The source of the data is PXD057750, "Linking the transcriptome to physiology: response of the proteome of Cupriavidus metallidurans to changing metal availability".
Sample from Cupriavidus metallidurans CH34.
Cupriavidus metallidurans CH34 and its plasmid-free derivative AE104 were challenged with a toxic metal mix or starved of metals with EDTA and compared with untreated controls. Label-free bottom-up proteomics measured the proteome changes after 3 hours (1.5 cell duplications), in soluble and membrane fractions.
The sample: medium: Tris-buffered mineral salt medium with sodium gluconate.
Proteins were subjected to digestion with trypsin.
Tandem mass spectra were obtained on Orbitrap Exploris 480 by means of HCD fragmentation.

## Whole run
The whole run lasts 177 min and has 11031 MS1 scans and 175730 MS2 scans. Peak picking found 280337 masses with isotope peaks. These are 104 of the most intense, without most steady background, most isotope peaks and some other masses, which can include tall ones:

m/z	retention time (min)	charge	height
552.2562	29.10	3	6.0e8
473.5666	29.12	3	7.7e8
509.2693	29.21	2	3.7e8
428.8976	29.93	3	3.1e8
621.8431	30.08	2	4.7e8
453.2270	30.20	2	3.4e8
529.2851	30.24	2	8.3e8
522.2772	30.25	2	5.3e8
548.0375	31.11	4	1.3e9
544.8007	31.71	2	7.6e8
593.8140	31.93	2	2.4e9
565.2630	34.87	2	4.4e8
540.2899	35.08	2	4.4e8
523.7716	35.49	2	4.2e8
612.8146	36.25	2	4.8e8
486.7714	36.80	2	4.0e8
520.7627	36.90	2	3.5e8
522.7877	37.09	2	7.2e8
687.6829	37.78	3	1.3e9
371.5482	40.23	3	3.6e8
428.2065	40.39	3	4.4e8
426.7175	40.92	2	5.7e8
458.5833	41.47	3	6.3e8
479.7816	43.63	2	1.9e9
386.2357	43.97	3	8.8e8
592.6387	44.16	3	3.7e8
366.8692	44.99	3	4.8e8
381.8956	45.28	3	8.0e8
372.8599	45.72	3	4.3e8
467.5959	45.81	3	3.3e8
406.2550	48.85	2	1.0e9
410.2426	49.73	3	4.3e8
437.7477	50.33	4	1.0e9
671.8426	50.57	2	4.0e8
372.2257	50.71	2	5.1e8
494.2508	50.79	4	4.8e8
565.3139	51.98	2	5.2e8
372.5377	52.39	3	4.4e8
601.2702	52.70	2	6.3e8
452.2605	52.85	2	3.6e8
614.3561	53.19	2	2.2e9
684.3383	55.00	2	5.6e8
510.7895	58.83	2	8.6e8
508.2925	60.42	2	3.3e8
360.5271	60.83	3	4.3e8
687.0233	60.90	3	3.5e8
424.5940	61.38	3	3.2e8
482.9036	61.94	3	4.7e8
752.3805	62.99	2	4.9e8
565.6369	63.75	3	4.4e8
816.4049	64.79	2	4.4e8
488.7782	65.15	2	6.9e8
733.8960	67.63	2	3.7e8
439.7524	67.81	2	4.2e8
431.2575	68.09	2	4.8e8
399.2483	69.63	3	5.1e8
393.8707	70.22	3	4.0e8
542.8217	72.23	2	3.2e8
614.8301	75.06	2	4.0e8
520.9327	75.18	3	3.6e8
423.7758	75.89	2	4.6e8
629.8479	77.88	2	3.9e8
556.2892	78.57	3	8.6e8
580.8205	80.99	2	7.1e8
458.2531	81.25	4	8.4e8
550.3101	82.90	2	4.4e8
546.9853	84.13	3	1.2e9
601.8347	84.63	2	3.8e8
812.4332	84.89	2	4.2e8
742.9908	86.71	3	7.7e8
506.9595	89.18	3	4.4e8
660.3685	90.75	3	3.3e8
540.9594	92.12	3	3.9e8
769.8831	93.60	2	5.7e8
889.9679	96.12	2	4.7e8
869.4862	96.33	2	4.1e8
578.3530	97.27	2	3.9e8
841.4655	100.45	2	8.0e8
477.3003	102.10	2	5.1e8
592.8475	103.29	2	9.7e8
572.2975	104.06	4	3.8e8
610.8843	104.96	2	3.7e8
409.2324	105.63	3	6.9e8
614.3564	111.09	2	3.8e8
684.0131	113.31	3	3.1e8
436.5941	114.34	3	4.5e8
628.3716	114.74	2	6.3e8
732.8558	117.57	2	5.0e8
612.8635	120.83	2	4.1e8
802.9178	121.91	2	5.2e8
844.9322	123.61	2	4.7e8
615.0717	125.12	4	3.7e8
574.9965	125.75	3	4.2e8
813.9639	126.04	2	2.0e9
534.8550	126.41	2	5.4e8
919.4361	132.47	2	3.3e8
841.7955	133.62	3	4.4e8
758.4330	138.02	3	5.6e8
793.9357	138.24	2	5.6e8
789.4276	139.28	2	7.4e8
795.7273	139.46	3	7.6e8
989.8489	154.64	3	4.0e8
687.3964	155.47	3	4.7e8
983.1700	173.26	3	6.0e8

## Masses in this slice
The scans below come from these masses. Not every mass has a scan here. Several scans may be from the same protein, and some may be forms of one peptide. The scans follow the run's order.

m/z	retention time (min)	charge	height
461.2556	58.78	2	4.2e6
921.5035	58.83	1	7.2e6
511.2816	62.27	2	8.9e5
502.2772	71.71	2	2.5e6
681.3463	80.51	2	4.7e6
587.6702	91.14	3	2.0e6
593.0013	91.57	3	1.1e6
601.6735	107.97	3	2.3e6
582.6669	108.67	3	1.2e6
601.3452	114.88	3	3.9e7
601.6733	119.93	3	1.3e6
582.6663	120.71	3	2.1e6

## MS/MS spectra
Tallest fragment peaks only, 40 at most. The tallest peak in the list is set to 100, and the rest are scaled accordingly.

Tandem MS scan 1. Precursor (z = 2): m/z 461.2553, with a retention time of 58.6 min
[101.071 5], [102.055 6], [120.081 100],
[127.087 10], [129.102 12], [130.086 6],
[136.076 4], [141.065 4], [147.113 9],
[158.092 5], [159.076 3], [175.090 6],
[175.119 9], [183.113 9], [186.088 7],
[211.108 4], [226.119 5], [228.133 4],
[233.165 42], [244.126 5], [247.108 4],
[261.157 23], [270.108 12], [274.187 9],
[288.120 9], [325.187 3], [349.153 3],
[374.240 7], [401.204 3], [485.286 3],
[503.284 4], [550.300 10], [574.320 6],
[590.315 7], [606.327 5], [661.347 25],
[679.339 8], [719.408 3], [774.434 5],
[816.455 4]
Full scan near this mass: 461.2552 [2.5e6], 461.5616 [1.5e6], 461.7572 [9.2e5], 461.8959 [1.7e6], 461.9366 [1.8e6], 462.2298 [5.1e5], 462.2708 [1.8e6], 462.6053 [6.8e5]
Interpreted peaks: [(147.113, "y1 +K"), (374.240, "y3 +IN"), (503.284, "y4 +E"), (590.315, "y5 +S"), (774.434, "y7 +LA"), (261.157, "b2 +FL"), (661.347, "b6"), (129.102, "y1-H2O"), (130.086, "y1-NH3"), (244.126, "y2-NH3"), (233.165, "a2"), (141.065, "AS-H2O internal"), (159.076, "AS internal"), (228.133, "IN internal"), (270.108, "ASE-H2O internal"), (288.120, "ASE internal"), (401.204, "LASE internal"), (102.055, "immonium E"), (120.081, "immonium F")]
Rank 1: FLASEINK
ID confidence: 0.99

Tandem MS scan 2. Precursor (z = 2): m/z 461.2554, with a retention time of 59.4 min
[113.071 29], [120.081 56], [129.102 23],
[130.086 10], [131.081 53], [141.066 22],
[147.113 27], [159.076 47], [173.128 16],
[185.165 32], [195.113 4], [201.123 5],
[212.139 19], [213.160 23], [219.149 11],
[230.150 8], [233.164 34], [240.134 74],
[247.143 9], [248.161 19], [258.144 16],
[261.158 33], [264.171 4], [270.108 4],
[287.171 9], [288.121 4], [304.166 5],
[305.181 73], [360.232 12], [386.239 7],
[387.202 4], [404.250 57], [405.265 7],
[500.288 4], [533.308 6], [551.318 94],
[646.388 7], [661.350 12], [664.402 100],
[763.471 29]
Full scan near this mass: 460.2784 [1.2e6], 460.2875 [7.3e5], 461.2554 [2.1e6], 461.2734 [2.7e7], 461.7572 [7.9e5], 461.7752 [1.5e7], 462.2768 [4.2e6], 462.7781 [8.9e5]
Interpreted peaks: [(147.113, "y1 +K"), (261.158, "b2 +FL"), (661.350, "b6"), (129.102, "y1-H2O"), (130.086, "y1-NH3"), (233.164, "a2"), (120.081, "immonium F")]
Rank 1: FLASEINK
ID confidence: 0.50

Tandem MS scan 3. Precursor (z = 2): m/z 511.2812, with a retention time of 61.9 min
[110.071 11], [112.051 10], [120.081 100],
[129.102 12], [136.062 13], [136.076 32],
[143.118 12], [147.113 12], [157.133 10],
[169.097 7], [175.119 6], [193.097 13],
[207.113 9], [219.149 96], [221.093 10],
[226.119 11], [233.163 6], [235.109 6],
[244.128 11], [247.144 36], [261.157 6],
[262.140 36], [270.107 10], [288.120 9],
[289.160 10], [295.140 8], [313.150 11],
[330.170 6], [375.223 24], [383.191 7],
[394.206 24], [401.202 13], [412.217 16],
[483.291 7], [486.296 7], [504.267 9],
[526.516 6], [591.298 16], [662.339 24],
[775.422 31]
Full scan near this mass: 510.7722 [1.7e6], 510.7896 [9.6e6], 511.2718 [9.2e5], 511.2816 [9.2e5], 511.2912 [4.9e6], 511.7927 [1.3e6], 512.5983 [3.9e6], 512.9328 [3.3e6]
Interpreted peaks: [(147.113, "y1 +K"), (262.140, "y2 +N(+0.98)"), (375.223, "y3 +I"), (504.267, "y4 +E"), (591.298, "y5 +S"), (662.339, "y6 +A"), (775.422, "y7 +L"), (247.144, "b2 +VF"), (129.102, "y1-H2O"), (244.128, "y2-H2O"), (219.149, "a2"), (270.107, "ASE-H2O internal"), (288.120, "ASE internal"), (401.202, "LASE internal"), (120.081, "immonium F")]
Rank 1: VFLASEIN(+0.98)K
ID confidence: 0.95

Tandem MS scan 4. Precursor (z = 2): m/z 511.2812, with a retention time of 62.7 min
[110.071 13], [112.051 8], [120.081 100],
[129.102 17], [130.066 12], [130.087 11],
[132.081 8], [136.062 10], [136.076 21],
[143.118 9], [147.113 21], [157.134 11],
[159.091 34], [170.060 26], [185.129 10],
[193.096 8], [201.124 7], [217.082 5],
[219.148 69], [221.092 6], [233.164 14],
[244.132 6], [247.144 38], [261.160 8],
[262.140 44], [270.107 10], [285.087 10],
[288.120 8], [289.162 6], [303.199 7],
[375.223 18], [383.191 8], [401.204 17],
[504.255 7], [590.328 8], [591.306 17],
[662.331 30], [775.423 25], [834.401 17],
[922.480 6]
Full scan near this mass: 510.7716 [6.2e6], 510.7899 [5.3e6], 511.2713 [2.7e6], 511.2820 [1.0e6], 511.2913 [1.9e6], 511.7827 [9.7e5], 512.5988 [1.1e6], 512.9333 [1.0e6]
The same precursor as scan 3. Shared peaks include that scan's b2, y1, y2, y3, y5, y6 and y7.
Interpreted peaks: [(147.113, "y1 +K"), (262.140, "y2 +N(+0.98)"), (375.223, "y3 +I"), (591.306, "y5 +SE"), (662.331, "y6 +A"), (775.423, "y7 +L"), (922.480, "y8 +F"), (247.144, "b2 +VF"), (129.102, "y1-H2O"), (130.087, "y1-NH3"), (219.148, "a2"), (157.134, "LA-CO internal"), (185.129, "LA internal"), (217.082, "SE internal"), (233.164, "FL-CO internal"), (261.160, "FL internal"), (270.107, "ASE-H2O internal"), (288.120, "ASE internal"), (401.204, "LASE internal"), (120.081, "immonium F")]
Rank 1: VFLASEIN(+0.98)K
ID confidence: 0.98

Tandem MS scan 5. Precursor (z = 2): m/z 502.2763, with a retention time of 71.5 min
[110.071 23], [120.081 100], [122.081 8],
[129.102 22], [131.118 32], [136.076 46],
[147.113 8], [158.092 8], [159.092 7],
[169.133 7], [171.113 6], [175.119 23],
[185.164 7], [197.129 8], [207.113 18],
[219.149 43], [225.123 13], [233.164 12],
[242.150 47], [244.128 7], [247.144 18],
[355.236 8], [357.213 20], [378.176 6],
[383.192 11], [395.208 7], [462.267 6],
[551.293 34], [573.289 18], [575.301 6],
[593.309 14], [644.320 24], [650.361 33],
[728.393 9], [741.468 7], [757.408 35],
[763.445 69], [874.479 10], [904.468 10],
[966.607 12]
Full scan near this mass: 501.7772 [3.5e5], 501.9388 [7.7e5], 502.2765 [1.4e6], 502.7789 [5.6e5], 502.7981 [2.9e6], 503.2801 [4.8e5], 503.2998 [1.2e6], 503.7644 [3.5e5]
Compared with scan 3, this peptide measures about 18.01 Da lighter. Shared peaks include that scan's b2 and y1. Shifted by that mass: that scan's y2 to 244.128, y3 to 357.213, y5 to 573.289, y6 to 644.320, y7 to 757.408.
Interpreted peaks: [(147.113, "y1 +K"), (244.128, "y2 +N(-17.03)"), (357.213, "y3 +I"), (573.289, "y5 +SE"), (644.320, "y6 +A"), (757.408, "y7 +L"), (904.468, "y8 +F"), (247.144, "b2 +VF"), (129.102, "y1-H2O"), (219.149, "a2"), (120.081, "immonium F")]
Rank 1: VFLASEIN(-17.03)K
ID confidence: 0.75

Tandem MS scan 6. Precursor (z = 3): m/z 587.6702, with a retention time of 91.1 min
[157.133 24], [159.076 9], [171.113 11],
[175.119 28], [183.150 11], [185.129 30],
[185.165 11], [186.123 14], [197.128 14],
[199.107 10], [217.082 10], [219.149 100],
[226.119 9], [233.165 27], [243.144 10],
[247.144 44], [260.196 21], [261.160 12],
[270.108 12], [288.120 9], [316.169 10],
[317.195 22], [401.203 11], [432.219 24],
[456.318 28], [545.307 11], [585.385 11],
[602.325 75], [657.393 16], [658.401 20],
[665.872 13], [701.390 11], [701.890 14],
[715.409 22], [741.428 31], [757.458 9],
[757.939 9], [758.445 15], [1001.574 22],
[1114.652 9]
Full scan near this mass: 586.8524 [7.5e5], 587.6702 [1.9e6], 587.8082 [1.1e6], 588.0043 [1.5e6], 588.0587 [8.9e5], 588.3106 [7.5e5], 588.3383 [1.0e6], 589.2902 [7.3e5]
Relative to scan 3, the neutral mass is about 739.44 Da heavier. The peaks in common include that scan's b2. Shifted by that mass: scan 3's y2 to 1001.574 (y8 here), y3 to 1114.652 (y9 here).
Interpreted peaks: [(260.196, "y2 +IK"), (456.318, "y4 +PV"), (1001.574, "y8"), (1114.652, "y9 +I"), (665.872, "y11^2 +SE"), (701.390, "y12^2 +A"), (757.939, "y13^2 +L"), (247.144, "b2 +VF"), (741.428, "y6-H2O"), (219.149, "a2"), (270.108, "ASE-H2O internal"), (288.120, "ASE internal"), (401.203, "LASE internal"), (701.890, "y12^2 isotope"), (758.445, "y13^2 isotope")]
Rank 1: VFLASEINKW(+15.99)TPVIK
ID confidence: 0.75

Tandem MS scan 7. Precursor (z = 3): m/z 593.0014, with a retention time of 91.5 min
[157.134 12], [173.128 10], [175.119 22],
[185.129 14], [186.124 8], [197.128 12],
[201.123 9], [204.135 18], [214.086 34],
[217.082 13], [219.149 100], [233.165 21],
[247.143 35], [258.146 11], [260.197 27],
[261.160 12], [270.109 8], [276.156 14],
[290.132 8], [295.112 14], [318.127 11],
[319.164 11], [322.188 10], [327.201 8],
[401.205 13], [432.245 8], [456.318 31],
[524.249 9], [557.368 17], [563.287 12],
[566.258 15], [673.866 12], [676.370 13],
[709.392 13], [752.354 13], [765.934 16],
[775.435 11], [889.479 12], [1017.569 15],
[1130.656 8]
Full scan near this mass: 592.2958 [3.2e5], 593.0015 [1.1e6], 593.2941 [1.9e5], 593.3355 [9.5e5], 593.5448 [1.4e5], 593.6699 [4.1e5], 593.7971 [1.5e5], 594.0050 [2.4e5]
Relative to scan 3, this peptide measures about 755.43 Da heavier. Shared peaks include scan 3's b2. Shifted by that mass: scan 3's y2 to 1017.569 (y8 here), y3 to 1130.656 (y9 here).
Interpreted peaks: [(260.197, "y2 +IK"), (456.318, "y4 +PV"), (557.368, "y5 +T"), (775.435, "y6 +W(+31.99)"), (1017.569, "y8 +NK"), (1130.656, "y9 +I"), (673.866, "y11^2 +SE"), (709.392, "y12^2 +A"), (765.934, "y13^2 +L"), (247.143, "b2 +VF"), (219.149, "a2"), (157.134, "LA-CO internal"), (185.129, "LA internal"), (197.128, "PV internal"), (217.082, "SE internal"), (233.165, "FL-CO internal"), (261.160, "FL internal"), (401.205, "LASE internal")]
Rank 1: VFLASEINKW(+31.99)TPVIK
ID confidence: 0.90

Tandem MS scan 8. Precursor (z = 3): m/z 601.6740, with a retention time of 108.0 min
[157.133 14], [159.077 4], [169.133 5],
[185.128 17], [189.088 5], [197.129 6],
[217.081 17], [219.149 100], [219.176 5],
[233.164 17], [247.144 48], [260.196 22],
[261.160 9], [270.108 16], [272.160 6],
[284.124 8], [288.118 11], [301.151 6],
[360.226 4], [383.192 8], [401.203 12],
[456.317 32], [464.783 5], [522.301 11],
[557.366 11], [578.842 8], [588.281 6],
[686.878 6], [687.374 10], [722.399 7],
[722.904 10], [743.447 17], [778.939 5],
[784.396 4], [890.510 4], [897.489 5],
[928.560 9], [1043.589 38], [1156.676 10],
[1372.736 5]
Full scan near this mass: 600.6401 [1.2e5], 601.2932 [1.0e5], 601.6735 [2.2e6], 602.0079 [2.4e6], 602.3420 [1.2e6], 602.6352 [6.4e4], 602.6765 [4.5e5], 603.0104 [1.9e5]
Relative to scan 7, the neutral mass is about 26.02 Da heavier. Recurring here: scan 7's b2, y2, y4 and y5. Shifted by that mass, divided by the ion's charge: that scan's y8 to 1043.589, y9 to 1156.676, y11^2 to 686.878, y12^2 to 722.399, y13^2 to 778.939.
Interpreted peaks: [(260.196, "y2 +IK"), (456.317, "y4 +PV"), (557.366, "y5 +T"), (743.447, "y6 +W"), (1043.589, "y8 +NK(+58.01)"), (522.301, "y8^2"), (1156.676, "y9 +I"), (578.842, "y9^2"), (1372.736, "y11 +SE"), (686.878, "y11^2"), (722.399, "y12^2 +A"), (778.939, "y13^2 +L"), (247.144, "b2 +VF"), (360.226, "b3 +L"), (219.149, "a2"), (157.133, "LA-CO internal"), (159.077, "AS internal"), (169.133, "PV-CO internal"), (185.128, "LA internal"), (189.088, "SE-CO internal"), (197.129, "PV internal"), (217.081, "SE internal"), (233.164, "FL-CO internal"), (261.160, "FL internal"), (270.108, "ASE-H2O internal"), (272.160, "LAS internal"), (288.118, "ASE internal"), (301.151, "NK(+58.01) internal"), (401.203, "LASE internal"), (588.281, "NK(+58.01)WT internal"), (687.374, "y11^2 isotope"), (722.904, "y12^2 isotope")]
Rank 1: VFLASEINK(+58.01)WTPVIK
ID confidence: 0.75

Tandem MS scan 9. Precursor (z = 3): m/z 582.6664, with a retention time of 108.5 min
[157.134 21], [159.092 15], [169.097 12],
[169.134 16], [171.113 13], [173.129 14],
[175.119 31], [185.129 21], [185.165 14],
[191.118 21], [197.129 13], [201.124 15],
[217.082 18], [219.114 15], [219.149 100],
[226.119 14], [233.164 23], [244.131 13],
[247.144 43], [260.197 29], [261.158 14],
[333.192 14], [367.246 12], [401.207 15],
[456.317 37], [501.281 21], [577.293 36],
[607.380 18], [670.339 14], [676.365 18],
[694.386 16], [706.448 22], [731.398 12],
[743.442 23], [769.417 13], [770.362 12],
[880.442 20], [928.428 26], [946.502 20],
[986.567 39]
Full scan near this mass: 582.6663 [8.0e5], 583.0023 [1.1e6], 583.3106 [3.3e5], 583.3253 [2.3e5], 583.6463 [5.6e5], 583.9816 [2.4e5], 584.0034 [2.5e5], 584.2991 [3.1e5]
Relative to scan 7, the neutral mass is about 31.01 Da lighter. Shared peaks include that scan's b2, y2 and y4. Moved by the same mass: scan 7's y8 to 986.567.
Interpreted peaks: [(260.197, "y2 +IK"), (456.317, "y4 +PV"), (743.442, "y6 +WT"), (986.567, "y8 +N(+0.98)K"), (247.144, "b2 +VF"), (219.149, "a2"), (159.092, "immonium W")]
Rank 1: VFLASEIN(+0.98)KWTPVIK
ID confidence: 0.65

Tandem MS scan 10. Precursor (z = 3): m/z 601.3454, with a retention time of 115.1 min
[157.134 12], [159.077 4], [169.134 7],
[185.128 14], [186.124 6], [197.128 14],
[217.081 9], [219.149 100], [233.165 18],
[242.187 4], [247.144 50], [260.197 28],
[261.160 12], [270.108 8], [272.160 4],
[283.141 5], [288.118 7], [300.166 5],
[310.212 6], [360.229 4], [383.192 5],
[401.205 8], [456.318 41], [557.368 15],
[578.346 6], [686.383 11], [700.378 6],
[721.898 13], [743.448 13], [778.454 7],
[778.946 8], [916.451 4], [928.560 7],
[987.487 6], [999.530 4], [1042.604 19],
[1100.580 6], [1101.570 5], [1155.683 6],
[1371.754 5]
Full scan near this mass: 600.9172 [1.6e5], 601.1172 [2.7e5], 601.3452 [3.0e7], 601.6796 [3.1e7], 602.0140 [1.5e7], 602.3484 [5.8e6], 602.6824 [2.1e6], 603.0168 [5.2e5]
Relative to scan 7, this peptide measures about 25.03 Da heavier. The peaks in common include that scan's b2, y2, y4 and y5. Moved by the same mass, divided by the ion's charge: that scan's y8 to 1042.604, y9 to 1155.683, y11^2 to 686.383, y12^2 to 721.898, y13^2 to 778.454.
Interpreted peaks: [(260.197, "y2 +IK"), (456.318, "y4 +PV"), (557.368, "y5 +T"), (743.448, "y6 +W"), (928.560, "y7 +K(+57.02)"), (1042.604, "y8 +N"), (1155.683, "y9 +I"), (578.346, "y9^2"), (1371.754, "y11 +SE"), (686.383, "y11^2"), (721.898, "y12^2 +A"), (778.454, "y13^2 +L"), (247.144, "b2 +VF"), (360.229, "b3 +L"), (242.187, "y2-H2O"), (219.149, "a2"), (157.134, "LA-CO internal"), (159.077, "AS internal"), (169.134, "PV-CO internal"), (185.128, "LA internal"), (197.128, "PV internal"), (217.081, "SE internal"), (233.165, "FL-CO internal"), (261.160, "FL internal"), (270.108, "ASE-H2O internal"), (272.160, "LAS internal"), (288.118, "ASE internal"), (300.166, "NK(+57.02) internal"), (310.212, "PVI internal"), (401.205, "LASE internal")]
Rank 1: VFLASEINK(+57.02)WTPVIK
ID confidence: 0.90

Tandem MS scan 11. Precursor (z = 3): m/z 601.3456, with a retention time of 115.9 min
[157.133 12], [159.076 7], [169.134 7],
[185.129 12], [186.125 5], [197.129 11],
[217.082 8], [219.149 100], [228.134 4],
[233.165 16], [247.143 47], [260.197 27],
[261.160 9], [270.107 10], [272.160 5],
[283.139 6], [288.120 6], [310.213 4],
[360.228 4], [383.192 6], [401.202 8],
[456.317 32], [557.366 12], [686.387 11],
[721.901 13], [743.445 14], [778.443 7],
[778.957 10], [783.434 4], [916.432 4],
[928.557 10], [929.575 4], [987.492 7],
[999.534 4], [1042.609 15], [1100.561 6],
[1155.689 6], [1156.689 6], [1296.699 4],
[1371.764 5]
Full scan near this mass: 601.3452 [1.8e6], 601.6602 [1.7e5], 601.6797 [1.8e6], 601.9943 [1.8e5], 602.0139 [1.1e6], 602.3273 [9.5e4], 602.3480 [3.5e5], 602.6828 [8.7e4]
Same precursor as scan 10. Shared peaks include that scan's y6, y7, y8, y9, y11, y11^2, y12^2 and y13^2.
Interpreted peaks: [(260.197, "y2 +IK"), (456.317, "y4 +PV"), (557.366, "y5 +T"), (743.445, "y6 +W"), (928.557, "y7 +K(+57.02)"), (1042.609, "y8 +N"), (1155.689, "y9 +I"), (1371.764, "y11 +SE"), (686.387, "y11^2"), (721.901, "y12^2 +A"), (778.443, "y13^2 +L"), (247.143, "b2 +VF"), (360.228, "b3 +L"), (219.149, "a2"), (157.133, "LA-CO internal"), (159.076, "AS internal"), (169.134, "PV-CO internal"), (185.129, "LA internal"), (197.129, "PV internal"), (217.082, "SE internal"), (228.134, "IN internal"), (233.165, "FL-CO internal"), (261.160, "FL internal"), (270.107, "ASE-H2O internal"), (272.160, "LAS internal"), (288.120, "ASE internal"), (310.213, "PVI internal"), (401.202, "LASE internal"), (1156.689, "y9 isotope")]
Rank 1: VFLASEINK(+57.02)WTPVIK
ID confidence: 0.90

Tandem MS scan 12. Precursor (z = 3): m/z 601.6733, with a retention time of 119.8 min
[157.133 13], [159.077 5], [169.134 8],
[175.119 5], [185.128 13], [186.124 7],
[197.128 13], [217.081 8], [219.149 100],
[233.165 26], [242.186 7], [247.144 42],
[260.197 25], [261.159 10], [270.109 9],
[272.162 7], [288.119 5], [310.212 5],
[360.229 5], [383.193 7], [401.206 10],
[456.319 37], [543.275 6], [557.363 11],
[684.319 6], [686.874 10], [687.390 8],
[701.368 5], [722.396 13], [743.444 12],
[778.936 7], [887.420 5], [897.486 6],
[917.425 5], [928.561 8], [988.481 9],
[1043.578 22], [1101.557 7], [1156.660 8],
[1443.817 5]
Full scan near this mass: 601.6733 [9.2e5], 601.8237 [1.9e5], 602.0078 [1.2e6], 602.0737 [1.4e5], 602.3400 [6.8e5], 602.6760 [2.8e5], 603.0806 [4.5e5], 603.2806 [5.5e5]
Compared with scan 11, the neutral mass is about 0.98 Da heavier. Shared peaks include scan 11's b2, b3, y2, y4, y5 and y6. Moved by the same mass, divided by the ion's charge: scan 11's y8 to 1043.578, y9 to 1156.660, y11^2 to 686.874, y12^2 to 722.396, y13^2 to 778.936.
Interpreted peaks: [(260.197, "y2 +IK"), (456.319, "y4 +PV"), (557.363, "y5 +T"), (743.444, "y6 +W"), (1043.578, "y8 +NK(+58.01)"), (1156.660, "y9 +I"), (686.874, "y11^2 +SE"), (722.396, "y12^2 +A"), (778.936, "y13^2 +L"), (247.144, "b2 +VF"), (360.229, "b3 +L"), (242.186, "y2-H2O"), (219.149, "a2"), (157.133, "LA-CO internal"), (159.077, "AS internal"), (169.134, "PV-CO internal"), (185.128, "LA internal"), (197.128, "PV internal"), (217.081, "SE internal"), (233.165, "FL-CO internal"), (261.159, "FL internal"), (270.109, "ASE-H2O internal"), (272.162, "LAS internal"), (288.119, "ASE internal"), (310.212, "PVI internal"), (401.206, "LASE internal"), (543.275, "EINK(+58.01) internal")]
Rank 1: VFLASEINK(+58.01)WTPVIK
ID confidence: 0.75

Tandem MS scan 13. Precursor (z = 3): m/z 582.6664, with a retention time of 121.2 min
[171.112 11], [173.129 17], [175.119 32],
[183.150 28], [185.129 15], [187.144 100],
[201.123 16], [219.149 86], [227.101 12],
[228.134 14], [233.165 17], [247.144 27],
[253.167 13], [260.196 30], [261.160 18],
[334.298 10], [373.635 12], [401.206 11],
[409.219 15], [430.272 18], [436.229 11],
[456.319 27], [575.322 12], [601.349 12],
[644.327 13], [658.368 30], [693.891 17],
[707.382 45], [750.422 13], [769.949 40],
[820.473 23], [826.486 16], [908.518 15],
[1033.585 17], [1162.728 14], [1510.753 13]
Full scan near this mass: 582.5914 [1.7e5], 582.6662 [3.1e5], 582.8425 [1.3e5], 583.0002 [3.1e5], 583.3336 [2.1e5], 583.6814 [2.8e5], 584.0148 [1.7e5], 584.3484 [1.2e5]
Against scan 10, this peptide measures about 56.04 Da lighter. Shared peaks include scan 10's b2, y2 and y4. Shifted by that mass, divided by the ion's charge: scan 10's y11^2 to 658.368, y12^2 to 693.891, y13^2 to 750.422.
Interpreted peaks: [(260.196, "y2 +IK"), (456.319, "y4 +PV"), (658.368, "y11^2"), (693.891, "y12^2 +A"), (750.422, "y13^2 +L"), (247.144, "b2 +VF"), (219.149, "a2"), (401.206, "LASE internal")]
Rank 1: VFLASEIN(+0.98)KWTPVIK
ID confidence: 0.75

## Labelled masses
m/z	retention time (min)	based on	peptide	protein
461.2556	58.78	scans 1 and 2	FLASEINK	bug
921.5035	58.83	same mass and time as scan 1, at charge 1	FLASEINK	bug
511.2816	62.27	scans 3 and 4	VFLASEIN(+0.98)K	bug
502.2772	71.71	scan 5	VFLASEIN(-17.03)K (uncertain)	bug, if the peptide is right
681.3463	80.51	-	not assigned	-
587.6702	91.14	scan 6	VFLASEINKW(+15.99)TPVIK (uncertain)	bug, if the peptide is right
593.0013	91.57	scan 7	VFLASEINKW(+31.99)TPVIK	bug
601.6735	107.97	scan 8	VFLASEINK(+58.01)WTPVIK (uncertain)	bug, if the peptide is right
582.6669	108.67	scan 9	VFLASEIN(+0.98)KWTPVIK (uncertain)	bug, if the peptide is right
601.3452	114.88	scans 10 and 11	VFLASEINK(+57.02)WTPVIK	bug
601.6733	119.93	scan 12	VFLASEINK(+58.01)WTPVIK (uncertain)	bug, if the peptide is right
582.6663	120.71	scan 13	VFLASEIN(+0.98)KWTPVIK (uncertain)	bug, if the peptide is right

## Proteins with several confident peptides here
- Scans 1, 3, 4, 7, 10 and 11: 3 peptides of Extra-cytoplasmic Solute Receptor (bug, Q1LS60). These scans cover residues 307-321 of its 328 residues. Scans 2, 5, 6, 8, 9, 12 and 13 may belong here too.